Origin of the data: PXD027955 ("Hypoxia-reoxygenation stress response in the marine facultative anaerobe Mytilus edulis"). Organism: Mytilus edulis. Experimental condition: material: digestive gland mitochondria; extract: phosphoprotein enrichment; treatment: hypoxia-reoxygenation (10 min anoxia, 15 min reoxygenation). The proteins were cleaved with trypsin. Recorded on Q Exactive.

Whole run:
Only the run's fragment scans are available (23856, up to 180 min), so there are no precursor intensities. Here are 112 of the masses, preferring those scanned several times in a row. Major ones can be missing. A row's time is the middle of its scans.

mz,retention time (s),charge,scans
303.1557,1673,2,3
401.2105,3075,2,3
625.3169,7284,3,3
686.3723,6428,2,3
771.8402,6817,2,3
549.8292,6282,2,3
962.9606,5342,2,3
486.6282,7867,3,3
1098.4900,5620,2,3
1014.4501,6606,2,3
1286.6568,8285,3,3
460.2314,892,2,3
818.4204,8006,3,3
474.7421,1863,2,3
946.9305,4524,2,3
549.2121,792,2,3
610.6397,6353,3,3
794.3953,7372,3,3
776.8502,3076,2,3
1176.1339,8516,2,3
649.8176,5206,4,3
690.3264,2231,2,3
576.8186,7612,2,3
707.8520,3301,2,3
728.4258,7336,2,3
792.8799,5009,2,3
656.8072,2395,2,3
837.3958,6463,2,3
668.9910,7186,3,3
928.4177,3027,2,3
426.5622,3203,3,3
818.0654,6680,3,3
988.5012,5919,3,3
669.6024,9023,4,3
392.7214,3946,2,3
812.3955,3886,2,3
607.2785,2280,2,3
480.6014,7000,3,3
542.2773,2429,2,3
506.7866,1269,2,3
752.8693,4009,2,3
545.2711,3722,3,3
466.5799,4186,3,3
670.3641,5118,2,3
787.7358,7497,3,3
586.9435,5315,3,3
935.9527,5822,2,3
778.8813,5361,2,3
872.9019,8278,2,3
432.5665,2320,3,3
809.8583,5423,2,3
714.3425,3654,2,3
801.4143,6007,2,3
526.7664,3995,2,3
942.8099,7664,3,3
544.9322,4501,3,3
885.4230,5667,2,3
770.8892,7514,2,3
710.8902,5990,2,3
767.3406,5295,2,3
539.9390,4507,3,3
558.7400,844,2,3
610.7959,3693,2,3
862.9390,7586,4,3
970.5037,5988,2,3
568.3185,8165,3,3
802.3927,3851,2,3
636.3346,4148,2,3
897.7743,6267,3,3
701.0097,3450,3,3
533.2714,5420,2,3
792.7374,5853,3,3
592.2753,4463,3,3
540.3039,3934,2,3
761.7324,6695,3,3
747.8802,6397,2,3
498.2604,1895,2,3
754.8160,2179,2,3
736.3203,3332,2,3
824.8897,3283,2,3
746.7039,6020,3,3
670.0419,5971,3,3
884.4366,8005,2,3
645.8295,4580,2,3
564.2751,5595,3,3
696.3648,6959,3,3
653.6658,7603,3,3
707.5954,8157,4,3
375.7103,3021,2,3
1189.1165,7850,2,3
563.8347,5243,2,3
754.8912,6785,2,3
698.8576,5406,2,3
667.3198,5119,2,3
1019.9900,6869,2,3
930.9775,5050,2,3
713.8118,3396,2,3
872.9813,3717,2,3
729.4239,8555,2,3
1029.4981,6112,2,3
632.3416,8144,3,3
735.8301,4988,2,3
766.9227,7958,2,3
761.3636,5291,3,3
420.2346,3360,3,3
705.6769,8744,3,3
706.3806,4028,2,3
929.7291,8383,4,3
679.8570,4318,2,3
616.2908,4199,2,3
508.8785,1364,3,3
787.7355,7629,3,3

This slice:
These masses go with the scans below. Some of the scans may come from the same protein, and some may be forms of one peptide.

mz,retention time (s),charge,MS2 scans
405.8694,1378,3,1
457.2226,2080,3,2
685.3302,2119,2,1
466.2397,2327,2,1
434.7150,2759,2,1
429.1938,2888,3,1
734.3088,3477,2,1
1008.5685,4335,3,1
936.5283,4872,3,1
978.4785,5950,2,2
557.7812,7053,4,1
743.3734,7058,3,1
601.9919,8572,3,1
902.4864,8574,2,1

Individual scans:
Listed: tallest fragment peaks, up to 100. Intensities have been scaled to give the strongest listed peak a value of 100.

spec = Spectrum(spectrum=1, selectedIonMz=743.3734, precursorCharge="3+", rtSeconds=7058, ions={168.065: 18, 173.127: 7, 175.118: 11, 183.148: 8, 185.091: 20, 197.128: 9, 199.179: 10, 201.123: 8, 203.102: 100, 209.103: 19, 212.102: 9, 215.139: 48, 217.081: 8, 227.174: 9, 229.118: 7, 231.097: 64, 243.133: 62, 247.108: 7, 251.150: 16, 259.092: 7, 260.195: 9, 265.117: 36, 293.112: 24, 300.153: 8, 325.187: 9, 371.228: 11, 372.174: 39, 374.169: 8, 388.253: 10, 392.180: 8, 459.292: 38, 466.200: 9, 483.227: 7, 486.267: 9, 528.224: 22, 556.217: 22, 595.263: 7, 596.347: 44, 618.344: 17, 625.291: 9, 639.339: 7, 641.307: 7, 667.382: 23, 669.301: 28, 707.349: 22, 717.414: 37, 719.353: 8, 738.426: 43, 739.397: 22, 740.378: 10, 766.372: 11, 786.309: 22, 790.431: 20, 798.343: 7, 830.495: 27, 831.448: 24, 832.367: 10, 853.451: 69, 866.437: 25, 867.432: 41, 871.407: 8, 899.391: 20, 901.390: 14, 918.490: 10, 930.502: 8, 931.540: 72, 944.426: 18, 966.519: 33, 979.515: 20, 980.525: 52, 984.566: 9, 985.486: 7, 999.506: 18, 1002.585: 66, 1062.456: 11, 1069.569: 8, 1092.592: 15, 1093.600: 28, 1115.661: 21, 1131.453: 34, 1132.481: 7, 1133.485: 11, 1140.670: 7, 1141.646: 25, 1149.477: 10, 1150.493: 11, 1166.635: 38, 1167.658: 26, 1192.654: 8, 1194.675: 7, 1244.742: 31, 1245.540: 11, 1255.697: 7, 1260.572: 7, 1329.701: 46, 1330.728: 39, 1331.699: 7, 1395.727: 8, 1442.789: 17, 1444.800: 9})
Proposed sequence: TESEMAHLYSLLDAAHAQLK (0.99)
From: TOM70 (MEDL_47687, A0A8S3U2T2)
Identified fragments:
260.195 → y2
388.253 → y3
459.292 → y4
596.347 → y5
667.382 → y6
738.426 → y7
853.451 → y8
966.519 → y9
1166.635 → y11
1329.701 → y12
1442.789 → y13
790.431 → y14²⁺
999.506 → y18²⁺
231.097 → b2
786.309 → b7
899.391 → b8
1062.456 → b9
1149.477 → b10
371.228 → y3-NH3
203.102 → a2
300.153 → int. LDA
Looks chimeric with: EYVLLQLEASYR, 2+, precursor 742.39. Ions: y1 175.118, b2 293.112, b3 392.180, b5 618.344, y5 625.291, y7 866.437, y8 979.515

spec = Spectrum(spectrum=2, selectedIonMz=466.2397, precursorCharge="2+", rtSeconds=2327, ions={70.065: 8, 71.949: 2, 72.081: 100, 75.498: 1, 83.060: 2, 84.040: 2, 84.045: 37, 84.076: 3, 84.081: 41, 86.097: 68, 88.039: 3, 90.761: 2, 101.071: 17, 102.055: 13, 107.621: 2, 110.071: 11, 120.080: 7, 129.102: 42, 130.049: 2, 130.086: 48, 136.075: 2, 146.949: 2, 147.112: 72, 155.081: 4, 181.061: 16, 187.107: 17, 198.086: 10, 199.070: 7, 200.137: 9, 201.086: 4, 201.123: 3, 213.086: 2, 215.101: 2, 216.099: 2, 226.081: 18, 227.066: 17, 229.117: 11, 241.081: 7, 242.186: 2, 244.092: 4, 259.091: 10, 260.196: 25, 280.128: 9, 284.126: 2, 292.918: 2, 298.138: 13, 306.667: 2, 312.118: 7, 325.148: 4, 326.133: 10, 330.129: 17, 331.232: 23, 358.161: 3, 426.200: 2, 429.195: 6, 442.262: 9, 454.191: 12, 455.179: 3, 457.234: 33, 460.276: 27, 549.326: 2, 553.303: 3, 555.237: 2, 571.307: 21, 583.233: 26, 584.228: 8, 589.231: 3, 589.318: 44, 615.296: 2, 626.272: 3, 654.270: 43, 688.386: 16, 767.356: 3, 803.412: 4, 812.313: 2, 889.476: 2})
Proposed sequence: QDVEEAIK (0.99)
From: TOM70 (MEDL_47687, A0A8S3U2T2)
Identified fragments:
147.112 → y1
260.196 → y2
331.232 → y3
460.276 → y4
589.318 → y5
688.386 → y6
803.412 → y7
244.092 → b2
129.102 → y1-H2O
130.086 → y1-NH3
242.186 → y2-H2O
442.262 → y4-H2O
571.307 → y5-H2O
226.081 → b2-H2O
227.066 → b2-NH3
325.148 → b3-H2O
326.133 → b3-NH3
454.191 → b4-H2O
455.179 → b4-NH3
583.233 → b5-H2O
654.270 → b6-H2O
767.356 → b7-H2O
101.071 → a1
216.099 → a2
457.234 → p-H2O²⁺
187.107 → int. DV-CO
201.086 → int. EA
201.123 → int. VE-CO
215.101 → int. DV
229.117 → int. VE
241.081 → int. EE-H2O
259.091 → int. EE
312.118 → int. EEA-H2O
330.129 → int. EEA
358.161 → int. VEE
429.195 → int. VEEA
72.081 → imm V
84.045 → imm E-H2O
84.081 → imm K-NH3
86.097 → imm L/I
88.039 → imm D
102.055 → imm E

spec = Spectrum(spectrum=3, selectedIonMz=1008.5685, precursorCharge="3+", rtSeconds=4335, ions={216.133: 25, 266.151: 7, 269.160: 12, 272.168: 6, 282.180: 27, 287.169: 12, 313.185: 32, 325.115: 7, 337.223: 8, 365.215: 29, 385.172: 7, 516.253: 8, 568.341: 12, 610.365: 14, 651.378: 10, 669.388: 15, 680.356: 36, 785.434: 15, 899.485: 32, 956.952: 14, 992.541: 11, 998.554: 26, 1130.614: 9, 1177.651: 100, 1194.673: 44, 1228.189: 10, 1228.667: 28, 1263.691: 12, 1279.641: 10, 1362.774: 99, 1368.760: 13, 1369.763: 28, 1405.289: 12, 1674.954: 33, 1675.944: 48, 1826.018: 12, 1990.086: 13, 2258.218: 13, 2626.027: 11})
Proposed sequence: SKAPLATPPAVSVEPSKPAPVVSTTPIQPR isolated at M+1 (0.90)
From: Dihydrolipoamide acetyltransferase component of pyruvate dehydrogenase complex (MEDL_43426, A0A8S3TA35)
Identified fragments:
272.168 → y2
610.365 → y5
899.485 → y8
998.554 → y9
1194.673 → y11
1362.774 → y13
1674.954 → y16
1990.086 → y19
1177.651 → y23²⁺
1228.189 → y24²⁺
1263.691 → y25²⁺
1368.760 → y27²⁺
216.133 → b2
287.169 → b3
568.341 → b6
669.388 → b7
269.160 → b3-H2O
651.378 → b7-H2O
266.151 → int. PPA
282.180 → int. APL
313.185 → int. PSK
365.215 → int. PPAV
1675.944 → y16+i

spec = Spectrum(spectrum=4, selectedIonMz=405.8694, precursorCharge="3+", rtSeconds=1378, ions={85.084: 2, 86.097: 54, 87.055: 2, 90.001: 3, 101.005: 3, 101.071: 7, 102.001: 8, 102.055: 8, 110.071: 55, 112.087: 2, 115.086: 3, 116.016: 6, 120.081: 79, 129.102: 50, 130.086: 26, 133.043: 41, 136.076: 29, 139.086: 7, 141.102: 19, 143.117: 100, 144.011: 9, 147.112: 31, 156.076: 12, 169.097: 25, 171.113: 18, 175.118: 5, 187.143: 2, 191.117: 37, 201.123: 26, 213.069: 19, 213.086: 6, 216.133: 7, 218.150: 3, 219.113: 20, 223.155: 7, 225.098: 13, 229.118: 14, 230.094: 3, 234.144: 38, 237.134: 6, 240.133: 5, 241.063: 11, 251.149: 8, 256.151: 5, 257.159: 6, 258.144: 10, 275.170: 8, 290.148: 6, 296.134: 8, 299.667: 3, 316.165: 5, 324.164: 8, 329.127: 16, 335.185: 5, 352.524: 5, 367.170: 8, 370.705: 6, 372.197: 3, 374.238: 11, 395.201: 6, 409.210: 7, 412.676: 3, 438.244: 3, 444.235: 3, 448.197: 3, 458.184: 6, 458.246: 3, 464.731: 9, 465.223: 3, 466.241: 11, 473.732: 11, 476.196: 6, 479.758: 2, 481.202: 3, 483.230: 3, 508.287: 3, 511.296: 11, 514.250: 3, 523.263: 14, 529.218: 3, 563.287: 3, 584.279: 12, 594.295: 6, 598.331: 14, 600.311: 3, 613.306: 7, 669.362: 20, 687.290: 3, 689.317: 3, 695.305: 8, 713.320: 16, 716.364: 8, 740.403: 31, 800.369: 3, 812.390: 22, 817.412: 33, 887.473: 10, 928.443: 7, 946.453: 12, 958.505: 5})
Proposed sequence: C[+57.0215]PAFAASHVQK (0.99)
From: TOM70 (MEDL_47687, A0A8S3U2T2)
Identified fragments:
147.112 → y1
275.170 → y2
374.238 → y3
511.296 → y4
256.151 → y4²⁺
598.331 → y5
299.667 → y5²⁺
669.362 → y6
335.185 → y6²⁺
740.403 → y7
370.705 → y7²⁺
887.473 → y8
444.235 → y8²⁺
958.505 → y9
479.758 → y9²⁺
352.524 → y10³⁺
329.127 → b3
476.196 → b4
129.102 → y1-H2O
130.086 → y1-NH3
257.159 → y2-H2O
258.144 → y2-NH3
458.184 → b4-H2O
529.218 → b5-H2O
687.290 → b7-H2O
412.676 → b8-H2O²⁺
133.043 → a1
230.094 → a2
448.197 → a4
290.148 → int. AFA
296.134 → int. ASH
316.165 → int. PAF
324.164 → int. SHV
367.170 → int. AASH
395.201 → int. ASHV
101.071 → imm Q
110.071 → imm H
120.081 → imm F

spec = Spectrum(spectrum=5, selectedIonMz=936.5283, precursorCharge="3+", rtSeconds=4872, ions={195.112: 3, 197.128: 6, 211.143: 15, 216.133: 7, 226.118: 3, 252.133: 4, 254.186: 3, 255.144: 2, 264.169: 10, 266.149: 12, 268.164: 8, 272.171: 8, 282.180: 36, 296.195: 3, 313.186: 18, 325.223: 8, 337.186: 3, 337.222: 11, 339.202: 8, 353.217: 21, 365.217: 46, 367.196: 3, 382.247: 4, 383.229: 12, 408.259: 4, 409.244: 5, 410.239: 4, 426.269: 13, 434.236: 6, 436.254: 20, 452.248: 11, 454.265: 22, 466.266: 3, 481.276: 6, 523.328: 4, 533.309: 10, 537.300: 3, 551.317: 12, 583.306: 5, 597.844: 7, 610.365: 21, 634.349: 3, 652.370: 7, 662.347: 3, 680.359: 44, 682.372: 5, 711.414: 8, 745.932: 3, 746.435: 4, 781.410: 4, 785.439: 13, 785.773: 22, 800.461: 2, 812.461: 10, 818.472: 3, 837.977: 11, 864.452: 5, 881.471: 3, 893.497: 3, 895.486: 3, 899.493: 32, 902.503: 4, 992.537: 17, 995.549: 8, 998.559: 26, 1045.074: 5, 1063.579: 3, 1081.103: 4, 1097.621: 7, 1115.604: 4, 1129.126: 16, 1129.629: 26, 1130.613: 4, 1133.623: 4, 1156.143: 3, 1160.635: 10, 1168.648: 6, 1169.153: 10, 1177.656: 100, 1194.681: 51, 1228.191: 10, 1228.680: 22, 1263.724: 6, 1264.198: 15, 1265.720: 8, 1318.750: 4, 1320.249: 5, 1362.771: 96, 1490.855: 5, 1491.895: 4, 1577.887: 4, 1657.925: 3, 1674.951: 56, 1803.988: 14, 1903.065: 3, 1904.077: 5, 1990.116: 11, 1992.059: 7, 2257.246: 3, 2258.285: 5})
Proposed sequence: APLATPPAVSVEPSKPAPVVSTTPIQPR (0.99)
From: Dihydrolipoamide acetyltransferase component of pyruvate dehydrogenase complex (MEDL_43426, A0A8S3TA35)
Identified fragments:
272.171 → y2
610.365 → y5
711.414 → y6
812.461 → y7
899.493 → y8
998.559 → y9
1097.621 → y10
1194.681 → y11
597.844 → y11²⁺
1265.720 → y12
1362.771 → y13
1490.855 → y14
745.932 → y14²⁺
1577.887 → y15
1674.951 → y16
837.977 → y16²⁺
1803.988 → y17
902.503 → y17²⁺
1903.065 → y18
995.549 → y19²⁺
1045.074 → y20²⁺
2257.246 → y22
1129.126 → y22²⁺
1177.656 → y23²⁺
1320.249 → y26²⁺
282.180 → b3
353.217 → b4
454.265 → b5
551.317 → b6
818.472 → b9
1133.623 → b12
255.144 → y2-NH3
1657.925 → y16-NH3
893.497 → y17-H2O²⁺
1168.648 → y23-H2O²⁺
264.169 → b3-H2O
436.254 → b5-H2O
533.309 → b6-H2O
800.461 → b9-H2O
1115.604 → b12-H2O
254.186 → a3
325.223 → a4
426.269 → a5
195.112 → int. PP
197.128 → int. PV
211.143 → int. PL
216.133 → int. SK
226.118 → int. QP
266.149 → int. PPA
268.164 → int. PAV
296.195 → int. PVV
313.186 → int. PSK
339.202 → int. PIQ
365.217 → int. PPAV
367.196 → int. ATPP
383.229 → int. PLAT
410.239 → int. PSKP
452.248 → int. PPAVS
481.276 → int. PSKPA
583.306 → int. PAVSVE
746.435 → y14²⁺+i
1129.629 → y22²⁺+i
1169.153 → y23-H2O²⁺+i
1904.077 → y18+i

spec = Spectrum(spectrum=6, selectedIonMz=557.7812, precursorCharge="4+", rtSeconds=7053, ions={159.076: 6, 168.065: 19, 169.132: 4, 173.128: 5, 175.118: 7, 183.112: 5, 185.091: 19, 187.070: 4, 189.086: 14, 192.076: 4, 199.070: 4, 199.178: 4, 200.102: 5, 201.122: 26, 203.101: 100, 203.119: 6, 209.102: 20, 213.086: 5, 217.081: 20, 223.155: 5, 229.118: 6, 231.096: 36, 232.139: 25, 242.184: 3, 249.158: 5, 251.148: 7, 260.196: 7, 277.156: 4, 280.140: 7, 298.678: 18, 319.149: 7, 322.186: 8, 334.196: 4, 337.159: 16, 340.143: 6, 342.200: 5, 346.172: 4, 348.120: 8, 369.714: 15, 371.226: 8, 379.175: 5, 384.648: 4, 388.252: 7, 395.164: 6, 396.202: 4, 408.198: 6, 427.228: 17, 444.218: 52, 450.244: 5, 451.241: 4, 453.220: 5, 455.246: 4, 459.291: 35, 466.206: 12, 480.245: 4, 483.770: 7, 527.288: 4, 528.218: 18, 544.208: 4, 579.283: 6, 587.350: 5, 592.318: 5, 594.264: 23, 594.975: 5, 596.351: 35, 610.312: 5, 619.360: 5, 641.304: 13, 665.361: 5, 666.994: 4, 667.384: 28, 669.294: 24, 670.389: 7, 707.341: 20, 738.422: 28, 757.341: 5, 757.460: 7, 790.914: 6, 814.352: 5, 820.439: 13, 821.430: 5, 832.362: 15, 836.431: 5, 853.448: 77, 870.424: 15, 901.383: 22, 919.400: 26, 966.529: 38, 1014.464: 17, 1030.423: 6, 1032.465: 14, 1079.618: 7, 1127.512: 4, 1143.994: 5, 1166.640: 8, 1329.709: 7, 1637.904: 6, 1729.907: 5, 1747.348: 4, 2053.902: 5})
The same neutral mass as scan 1, in a different charge state and at about the same time. The peaks in common include scan 1's y4, y5, y6, y7, y8, y9, y11 and y12.
Proposed sequence: TESEMAHLYSLLDAAHAQLK (0.99)
From: TOM70 (MEDL_47687, A0A8S3U2T2)
Identified fragments:
260.196 → y2
388.252 → y3
459.291 → y4
596.351 → y5
298.678 → y5²⁺
667.384 → y6
334.196 → y6²⁺
738.422 → y7
369.714 → y7²⁺
853.448 → y8
427.228 → y8²⁺
966.529 → y9
483.770 → y9²⁺
1079.618 → y10
1166.640 → y11
1329.709 → y12
665.361 → y12²⁺
527.288 → y14³⁺
231.096 → b2
242.184 → y2-H2O
371.226 → y3-NH3
213.086 → b2-H2O
384.648 → b7-H2O²⁺
203.101 → a2
159.076 → int. DA-CO
173.128 → int. SL-CO
183.112 → int. SL-H2O
187.070 → int. DA
189.086 → int. ES-CO
199.070 → int. ES-H2O
200.102 → int. AQ
201.122 → int. SL
209.102 → int. AH
217.081 → int. ES
223.155 → int. HL-CO
229.118 → int. LD
249.158 → int. LY-CO
251.148 → int. HL
277.156 → int. LY
280.140 → int. AAH
322.186 → int. AHL
337.159 → int. HAQ
340.143 → int. MAH
342.200 → int. LLD
348.120 → int. SEM
395.164 → int. DAAH
408.198 → int. AHAQ
450.244 → int. HAQL

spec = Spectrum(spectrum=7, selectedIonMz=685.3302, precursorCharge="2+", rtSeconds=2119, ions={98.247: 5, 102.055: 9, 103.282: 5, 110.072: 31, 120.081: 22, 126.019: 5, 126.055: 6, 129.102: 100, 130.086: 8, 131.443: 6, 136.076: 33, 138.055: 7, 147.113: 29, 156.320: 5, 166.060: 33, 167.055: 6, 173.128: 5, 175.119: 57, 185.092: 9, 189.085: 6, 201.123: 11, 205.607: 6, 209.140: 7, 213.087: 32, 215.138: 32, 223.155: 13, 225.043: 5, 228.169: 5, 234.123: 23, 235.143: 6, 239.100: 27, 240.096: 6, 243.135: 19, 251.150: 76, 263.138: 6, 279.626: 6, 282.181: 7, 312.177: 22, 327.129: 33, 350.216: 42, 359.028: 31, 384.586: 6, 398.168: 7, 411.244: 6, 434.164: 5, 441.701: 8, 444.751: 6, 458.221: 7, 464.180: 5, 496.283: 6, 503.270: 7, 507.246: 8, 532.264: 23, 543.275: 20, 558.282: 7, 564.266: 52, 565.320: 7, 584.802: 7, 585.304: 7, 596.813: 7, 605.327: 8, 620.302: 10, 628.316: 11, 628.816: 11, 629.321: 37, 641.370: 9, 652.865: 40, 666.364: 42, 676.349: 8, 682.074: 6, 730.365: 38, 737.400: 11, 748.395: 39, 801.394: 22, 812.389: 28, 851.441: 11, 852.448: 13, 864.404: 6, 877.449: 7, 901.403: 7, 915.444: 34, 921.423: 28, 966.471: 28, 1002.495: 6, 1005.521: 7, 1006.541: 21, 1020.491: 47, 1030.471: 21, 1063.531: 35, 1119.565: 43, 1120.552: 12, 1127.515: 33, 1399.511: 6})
Proposed sequence: LEPDNATAM[+15.9949]VHR (0.99)
From: TOM70 (MEDL_47687, A0A8S3U2T2)
Identified fragments:
175.119 → y1
312.177 → y2
411.244 → y3
558.282 → y4
629.321 → y5
730.365 → y6
801.394 → y7
915.444 → y8
458.221 → y8²⁺
1030.471 → y9
1127.515 → y10
564.266 → y10²⁺
243.135 → b2
812.389 → b8
565.320 → y5-CH4SO
666.364 → y6-CH4SO
737.400 → y7-CH4SO
851.441 → y8-CH4SO
966.471 → y9-CH4SO
1063.531 → y10-CH4SO
532.264 → y10-CH4SO²⁺
215.138 → a2
327.129 → int. PDN
398.168 → int. PDNA
102.055 → imm E
110.072 → imm H

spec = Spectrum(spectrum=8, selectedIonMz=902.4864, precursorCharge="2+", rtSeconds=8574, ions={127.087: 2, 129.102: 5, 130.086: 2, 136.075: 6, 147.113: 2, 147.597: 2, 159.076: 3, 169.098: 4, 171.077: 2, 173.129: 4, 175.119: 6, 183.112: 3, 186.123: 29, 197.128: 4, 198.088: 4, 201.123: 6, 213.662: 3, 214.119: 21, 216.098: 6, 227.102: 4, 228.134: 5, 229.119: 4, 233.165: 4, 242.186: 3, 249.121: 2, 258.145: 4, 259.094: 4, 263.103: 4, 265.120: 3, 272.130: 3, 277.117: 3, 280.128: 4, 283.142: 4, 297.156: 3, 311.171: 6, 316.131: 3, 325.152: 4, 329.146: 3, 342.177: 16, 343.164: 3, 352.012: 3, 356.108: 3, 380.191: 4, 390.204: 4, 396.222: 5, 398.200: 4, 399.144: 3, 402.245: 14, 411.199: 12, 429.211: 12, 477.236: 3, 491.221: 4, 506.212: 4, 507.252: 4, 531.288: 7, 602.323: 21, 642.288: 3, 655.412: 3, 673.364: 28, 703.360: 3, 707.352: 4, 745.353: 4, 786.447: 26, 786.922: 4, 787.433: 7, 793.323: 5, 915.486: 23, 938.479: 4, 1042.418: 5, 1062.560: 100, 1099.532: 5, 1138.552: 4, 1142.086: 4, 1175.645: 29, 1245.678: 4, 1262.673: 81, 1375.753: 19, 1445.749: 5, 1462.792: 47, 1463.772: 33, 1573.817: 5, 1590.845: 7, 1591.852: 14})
Proposed sequence: NVQSLSIFELAAELNR (0.99)
From: Dihydrolipoamide acetyltransferase component of pyruvate dehydrogenase complex (MEDL_43426, A0A8S3TA35)
Identified fragments:
175.119 → y1
402.245 → y3
531.288 → y4
602.323 → y5
673.364 → y6
786.447 → y7
915.486 → y8
1062.560 → y9
1175.645 → y10
1262.673 → y11
1375.753 → y12
1462.792 → y13
1590.845 → y14
214.119 → b2
342.177 → b3
429.211 → b4
1445.749 → y13-NH3
1573.817 → y14-NH3
786.922 → y14-H2O²⁺
325.152 → b3-NH3
411.199 → b4-H2O
186.123 → a2
173.129 → int. SL-CO
183.112 → int. SL-H2O
198.088 → int. QS-H2O
201.123 → int. SL
216.098 → int. QS
228.134 → int. VQ
249.121 → int. FE-CO
277.117 → int. FE
390.204 → int. IFE
477.236 → int. SIFE

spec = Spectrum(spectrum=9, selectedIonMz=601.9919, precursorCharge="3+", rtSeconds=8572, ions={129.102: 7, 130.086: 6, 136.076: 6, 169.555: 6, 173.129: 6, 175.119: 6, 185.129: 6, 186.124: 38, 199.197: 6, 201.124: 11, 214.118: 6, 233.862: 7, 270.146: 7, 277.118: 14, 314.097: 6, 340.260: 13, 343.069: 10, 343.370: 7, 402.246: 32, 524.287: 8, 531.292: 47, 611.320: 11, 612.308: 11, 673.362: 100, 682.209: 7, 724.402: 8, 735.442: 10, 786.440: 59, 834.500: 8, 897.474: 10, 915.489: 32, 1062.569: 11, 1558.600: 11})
Same neutral mass as scan 8, in a different charge state and at about the same time. Recurring here: scan 8's b2, y1, y3, y4, y6, y7 and y8.
Proposed sequence: NVQSLSIFELAAELNR (0.99)
From: Dihydrolipoamide acetyltransferase component of pyruvate dehydrogenase complex (MEDL_43426, A0A8S3TA35)
Identified fragments:
175.119 → y1
402.246 → y3
531.292 → y4
673.362 → y6
786.440 → y7
915.489 → y8
214.118 → b2
897.474 → y8-H2O
524.287 → b5-H2O
611.320 → b6-H2O
724.402 → b7-H2O
186.124 → a2
173.129 → int. SL-CO
185.129 → int. LA
201.124 → int. SL
277.118 → int. FE

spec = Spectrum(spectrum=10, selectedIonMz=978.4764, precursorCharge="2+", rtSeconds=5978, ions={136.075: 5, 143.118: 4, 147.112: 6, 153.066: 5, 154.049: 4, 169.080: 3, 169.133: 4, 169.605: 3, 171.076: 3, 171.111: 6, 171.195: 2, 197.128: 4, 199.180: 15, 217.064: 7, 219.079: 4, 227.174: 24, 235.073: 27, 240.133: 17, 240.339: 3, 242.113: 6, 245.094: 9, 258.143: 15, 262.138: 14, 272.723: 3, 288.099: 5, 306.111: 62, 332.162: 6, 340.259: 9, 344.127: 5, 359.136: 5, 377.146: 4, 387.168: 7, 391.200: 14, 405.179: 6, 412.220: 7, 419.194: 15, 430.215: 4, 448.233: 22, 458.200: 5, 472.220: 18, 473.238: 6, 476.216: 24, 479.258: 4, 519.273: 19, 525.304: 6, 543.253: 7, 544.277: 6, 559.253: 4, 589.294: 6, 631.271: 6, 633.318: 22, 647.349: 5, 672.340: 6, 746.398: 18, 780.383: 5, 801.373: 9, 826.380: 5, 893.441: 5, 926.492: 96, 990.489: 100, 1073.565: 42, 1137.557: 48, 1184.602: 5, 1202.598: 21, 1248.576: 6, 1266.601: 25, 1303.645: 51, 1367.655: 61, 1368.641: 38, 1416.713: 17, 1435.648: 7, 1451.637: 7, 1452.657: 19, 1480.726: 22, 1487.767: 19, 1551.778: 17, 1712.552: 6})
Proposed sequence: AVSM[+15.9949]ALTEFPM[+15.9949]LNASVDK (0.99)
From: Dihydrolipoamide acetyltransferase component of pyruvate dehydrogenase complex (MEDL_43426, A0A8S3TA35)
Identified fragments:
147.112 → y1
262.138 → y2
448.233 → y4
519.273 → y5
633.318 → y6
746.398 → y7
893.441 → y8
990.489 → y9
1137.557 → y10
1266.601 → y11
1367.655 → y12
1480.726 → y13
1551.778 → y14
171.111 → b2
258.143 → b3
405.179 → b4
476.216 → b5
589.294 → b6
926.492 → y9-CH4SO
1202.598 → y11-CH4SO
1248.576 → y11-H2O
1303.645 → y12-CH4SO
1487.767 → y14-CH4SO
240.133 → b3-H2O
387.168 → b4-H2O
412.220 → b5-CH4SO
458.200 → b5-H2O
525.304 → b6-CH4SO
672.340 → b7-H2O
801.373 → b8-H2O
143.118 → a2
217.064 → int. SM[+15.9949]-H2O
219.079 → int. M[+15.9949]A
235.073 → int. SM[+15.9949]
245.094 → int. PM[+15.9949]
288.099 → int. SM[+15.9949]A-H2O
306.111 → int. SM[+15.9949]A
332.162 → int. M[+15.9949]AL
419.194 → int. SM[+15.9949]AL
472.220 → int. PM[+15.9949]LN
543.253 → int. PM[+15.9949]LNA

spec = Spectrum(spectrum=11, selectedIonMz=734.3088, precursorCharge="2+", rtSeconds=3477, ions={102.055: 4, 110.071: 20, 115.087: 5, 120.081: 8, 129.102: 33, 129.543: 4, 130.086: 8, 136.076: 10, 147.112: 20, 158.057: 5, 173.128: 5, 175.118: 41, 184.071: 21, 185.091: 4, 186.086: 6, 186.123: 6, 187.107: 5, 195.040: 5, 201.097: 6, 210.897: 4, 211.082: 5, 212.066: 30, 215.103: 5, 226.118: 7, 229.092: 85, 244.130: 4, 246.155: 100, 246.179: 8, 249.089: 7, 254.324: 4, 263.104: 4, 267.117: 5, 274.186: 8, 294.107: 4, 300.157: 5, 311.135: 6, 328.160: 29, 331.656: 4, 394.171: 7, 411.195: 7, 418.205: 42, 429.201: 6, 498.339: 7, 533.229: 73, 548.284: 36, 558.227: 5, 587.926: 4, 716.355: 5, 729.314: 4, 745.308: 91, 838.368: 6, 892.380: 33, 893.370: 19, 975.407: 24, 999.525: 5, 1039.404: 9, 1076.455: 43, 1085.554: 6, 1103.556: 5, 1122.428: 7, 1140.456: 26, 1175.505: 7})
Proposed sequence: NNVTM[+15.9949]FPDN[+0.9840]GDAR (0.99)
From: TOM70 (MEDL_47687, A0A8S3U2T2)
Identified fragments:
175.118 → y1
246.155 → y2
418.205 → y4
533.229 → y5
745.308 → y7
892.380 → y8
1039.404 → y9
1140.456 → y10
229.092 → b2
328.160 → b3
975.407 → y9-CH4SO
1076.455 → y10-CH4SO
211.082 → b2-H2O
212.066 → b2-NH3
311.135 → b3-NH3
411.195 → b4-H2O
558.227 → b5-H2O
201.097 → a2
249.089 → int. TM[+15.9949]
120.081 → imm F

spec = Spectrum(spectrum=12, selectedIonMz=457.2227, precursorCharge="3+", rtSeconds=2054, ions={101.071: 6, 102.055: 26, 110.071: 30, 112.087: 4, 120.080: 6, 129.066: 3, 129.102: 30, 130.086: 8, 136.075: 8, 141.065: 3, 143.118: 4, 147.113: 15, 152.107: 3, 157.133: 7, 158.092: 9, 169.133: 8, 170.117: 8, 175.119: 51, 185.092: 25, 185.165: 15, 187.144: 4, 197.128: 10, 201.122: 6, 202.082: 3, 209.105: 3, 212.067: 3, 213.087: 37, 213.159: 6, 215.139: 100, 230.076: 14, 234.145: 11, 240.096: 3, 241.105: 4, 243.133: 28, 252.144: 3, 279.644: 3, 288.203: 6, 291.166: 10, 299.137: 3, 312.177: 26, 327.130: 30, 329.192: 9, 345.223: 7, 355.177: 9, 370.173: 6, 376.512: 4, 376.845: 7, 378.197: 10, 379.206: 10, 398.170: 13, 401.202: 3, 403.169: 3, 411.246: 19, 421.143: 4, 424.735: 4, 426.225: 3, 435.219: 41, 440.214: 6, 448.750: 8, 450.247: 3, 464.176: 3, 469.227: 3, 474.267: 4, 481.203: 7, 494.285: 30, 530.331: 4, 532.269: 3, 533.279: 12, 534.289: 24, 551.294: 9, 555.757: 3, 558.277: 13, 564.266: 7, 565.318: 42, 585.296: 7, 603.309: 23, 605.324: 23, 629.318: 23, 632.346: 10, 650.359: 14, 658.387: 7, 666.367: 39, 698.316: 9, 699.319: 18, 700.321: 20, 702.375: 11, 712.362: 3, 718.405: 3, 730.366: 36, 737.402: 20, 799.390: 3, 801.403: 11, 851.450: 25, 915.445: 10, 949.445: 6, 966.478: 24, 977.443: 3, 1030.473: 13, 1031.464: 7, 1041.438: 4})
Same neutral mass as scan 7, in a different charge state. Shared peaks include scan 7's y3, y4, y5, y6, y7, y8, y9 and y10²⁺.
Proposed sequence: LEPDNATAM[+15.9949]VHR (0.99)
From: TOM70 (MEDL_47687, A0A8S3U2T2)
Identified fragments:
175.119 → y1
312.177 → y2
411.246 → y3
558.277 → y4
279.644 → y4²⁺
629.318 → y5
730.366 → y6
801.403 → y7
401.202 → y7²⁺
915.445 → y8
1030.473 → y9
564.266 → y10²⁺
376.512 → y10³⁺
243.133 → b2
158.092 → y1-NH3
494.285 → y4-CH4SO
565.318 → y5-CH4SO
666.367 → y6-CH4SO
712.362 → y6-H2O
737.402 → y7-CH4SO
851.450 → y8-CH4SO
966.478 → y9-CH4SO
532.269 → y10-CH4SO²⁺
555.757 → y10-NH3²⁺
215.139 → a2
327.130 → int. PDN
102.055 → imm E
110.071 → imm H
112.087 → imm R-NH3

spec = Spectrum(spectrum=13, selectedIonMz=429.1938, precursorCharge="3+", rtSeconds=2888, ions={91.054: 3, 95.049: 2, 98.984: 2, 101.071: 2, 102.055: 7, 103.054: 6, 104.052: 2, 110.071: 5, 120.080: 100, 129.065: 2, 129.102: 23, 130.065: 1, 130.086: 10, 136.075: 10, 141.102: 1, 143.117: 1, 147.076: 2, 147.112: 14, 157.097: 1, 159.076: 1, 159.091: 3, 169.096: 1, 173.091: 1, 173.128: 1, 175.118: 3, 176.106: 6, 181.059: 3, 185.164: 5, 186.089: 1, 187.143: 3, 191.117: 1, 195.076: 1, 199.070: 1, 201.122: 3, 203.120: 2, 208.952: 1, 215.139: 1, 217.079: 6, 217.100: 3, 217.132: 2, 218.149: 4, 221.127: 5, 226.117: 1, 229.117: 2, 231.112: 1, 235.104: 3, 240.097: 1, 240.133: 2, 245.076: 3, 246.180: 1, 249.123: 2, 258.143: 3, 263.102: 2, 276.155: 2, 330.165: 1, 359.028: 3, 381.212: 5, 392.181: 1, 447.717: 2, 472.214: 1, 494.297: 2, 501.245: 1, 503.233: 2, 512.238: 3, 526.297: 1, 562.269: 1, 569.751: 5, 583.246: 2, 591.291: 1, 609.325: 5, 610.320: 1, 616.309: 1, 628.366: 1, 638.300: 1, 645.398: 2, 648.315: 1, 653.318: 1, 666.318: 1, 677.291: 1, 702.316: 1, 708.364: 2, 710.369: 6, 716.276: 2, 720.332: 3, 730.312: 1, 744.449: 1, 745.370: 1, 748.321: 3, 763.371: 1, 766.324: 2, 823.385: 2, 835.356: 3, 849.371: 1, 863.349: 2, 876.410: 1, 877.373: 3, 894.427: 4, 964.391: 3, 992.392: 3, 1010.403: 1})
Proposed sequence: FDEADREFEK (0.99)
From: TOM70 (MEDL_47687, A0A8S3U2T2)
Identified fragments:
147.112 → y1
276.155 → y2
708.364 → y5
823.385 → y6
894.427 → y7
447.717 → y7²⁺
512.238 → y8²⁺
569.751 → y9²⁺
263.102 → b2
863.349 → b7
129.102 → y1-H2O
130.086 → y1-NH3
258.143 → y2-H2O
876.410 → y7-H2O
503.233 → y8-H2O²⁺
235.104 → a2
835.356 → a7
217.079 → int. DE-CO
245.076 → int. DE
472.214 → int. EADR
102.055 → imm E
120.080 → imm F

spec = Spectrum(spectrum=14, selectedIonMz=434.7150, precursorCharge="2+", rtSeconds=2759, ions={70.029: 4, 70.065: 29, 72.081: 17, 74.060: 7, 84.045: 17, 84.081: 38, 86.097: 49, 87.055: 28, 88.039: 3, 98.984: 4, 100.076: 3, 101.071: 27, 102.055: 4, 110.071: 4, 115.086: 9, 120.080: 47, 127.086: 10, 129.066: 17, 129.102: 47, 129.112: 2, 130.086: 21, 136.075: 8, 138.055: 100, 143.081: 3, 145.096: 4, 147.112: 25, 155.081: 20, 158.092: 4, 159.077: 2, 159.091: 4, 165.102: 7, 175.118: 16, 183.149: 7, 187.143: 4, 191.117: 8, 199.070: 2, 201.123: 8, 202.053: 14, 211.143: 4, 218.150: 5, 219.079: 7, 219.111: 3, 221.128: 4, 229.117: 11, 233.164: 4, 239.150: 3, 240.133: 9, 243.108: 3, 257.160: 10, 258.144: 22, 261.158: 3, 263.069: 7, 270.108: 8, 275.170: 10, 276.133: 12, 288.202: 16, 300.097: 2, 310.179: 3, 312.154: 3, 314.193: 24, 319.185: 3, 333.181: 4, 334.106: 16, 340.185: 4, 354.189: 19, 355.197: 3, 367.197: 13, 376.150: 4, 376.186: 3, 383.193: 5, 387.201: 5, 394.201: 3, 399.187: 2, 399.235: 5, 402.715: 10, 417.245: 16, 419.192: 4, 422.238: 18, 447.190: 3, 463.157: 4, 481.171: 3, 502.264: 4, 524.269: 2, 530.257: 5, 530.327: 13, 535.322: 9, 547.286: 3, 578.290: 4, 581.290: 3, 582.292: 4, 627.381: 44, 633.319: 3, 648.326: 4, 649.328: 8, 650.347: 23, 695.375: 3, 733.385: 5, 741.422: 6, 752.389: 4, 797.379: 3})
Proposed sequence: AM[+15.9949]DLFQK (0.99)
From: TOM70 (MEDL_47687, A0A8S3U2T2)
Identified fragments:
147.112 → y1
275.170 → y2
422.238 → y3
535.322 → y4
650.347 → y5
797.379 → y6
219.079 → b2
334.106 → b3
447.190 → b4
129.102 → y1-H2O
130.086 → y1-NH3
257.160 → y2-H2O
258.144 → y2-NH3
633.319 → y5-NH3
733.385 → y6-CH4SO
155.081 → b2-CH4SO
270.108 → b3-CH4SO
383.193 → b4-CH4SO
530.257 → b5-CH4SO
419.192 → a4
402.715 → p-CH4SO²⁺
376.150 → int. M[+15.9949]DL
376.186 → int. DLF
84.045 → imm Q-NH3
84.081 → imm K-NH3
86.097 → imm L/I
88.039 → imm D
101.071 → imm Q
120.080 → imm F

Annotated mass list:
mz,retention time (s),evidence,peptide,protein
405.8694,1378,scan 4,C[+57.0215]PAFAASHVQK,TOM70 (A0A8S3U2T2)
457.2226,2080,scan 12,LEPDNATAM[+15.9949]VHR,TOM70 (A0A8S3U2T2)
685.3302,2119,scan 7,LEPDNATAM[+15.9949]VHR,TOM70 (A0A8S3U2T2)
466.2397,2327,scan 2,QDVEEAIK,TOM70 (A0A8S3U2T2)
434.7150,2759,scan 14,AM[+15.9949]DLFQK,TOM70 (A0A8S3U2T2)
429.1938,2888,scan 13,FDEADREFEK,TOM70 (A0A8S3U2T2)
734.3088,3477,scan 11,NNVTM[+15.9949]FPDN[+0.9840]GDAR,TOM70 (A0A8S3U2T2)
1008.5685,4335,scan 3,SKAPLATPPAVSVEPSKPAPVVSTTPIQPR isolated at M+1,Dihydrolipoamide acetyltransferase component of pyruvate dehydrogenase complex (A0A8S3TA35)
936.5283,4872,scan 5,APLATPPAVSVEPSKPAPVVSTTPIQPR,Dihydrolipoamide acetyltransferase component of pyruvate dehydrogenase complex (A0A8S3TA35)
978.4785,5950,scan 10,AVSM[+15.9949]ALTEFPM[+15.9949]LNASVDK,Dihydrolipoamide acetyltransferase component of pyruvate dehydrogenase complex (A0A8S3TA35)
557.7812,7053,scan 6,TESEMAHLYSLLDAAHAQLK,TOM70 (A0A8S3U2T2)
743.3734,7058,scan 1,TESEMAHLYSLLDAAHAQLK,TOM70 (A0A8S3U2T2)
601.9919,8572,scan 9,NVQSLSIFELAAELNR,Dihydrolipoamide acetyltransferase component of pyruvate dehydrogenase complex (A0A8S3TA35)
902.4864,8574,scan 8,NVQSLSIFELAAELNR,Dihydrolipoamide acetyltransferase component of pyruvate dehydrogenase complex (A0A8S3TA35)

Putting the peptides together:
- Scans 1, 2, 4, 6, 7, 11, 12, 13 and 14: 7 peptides of TOM70 (MEDL_47687, A0A8S3U2T2). These scans cover residues 227-237, 268-280, 293-302, 306-317, 326-333, 365-371 and 378-397 of its 415 residues.
- Scans 3, 5, 8, 9 and 10: 4 peptides of Dihydrolipoamide acetyltransferase component of pyruvate dehydrogenase complex (MEDL_43426, A0A8S3TA35). These scans cover residues 225-254, 325-342 and 372-387 of its 493 residues.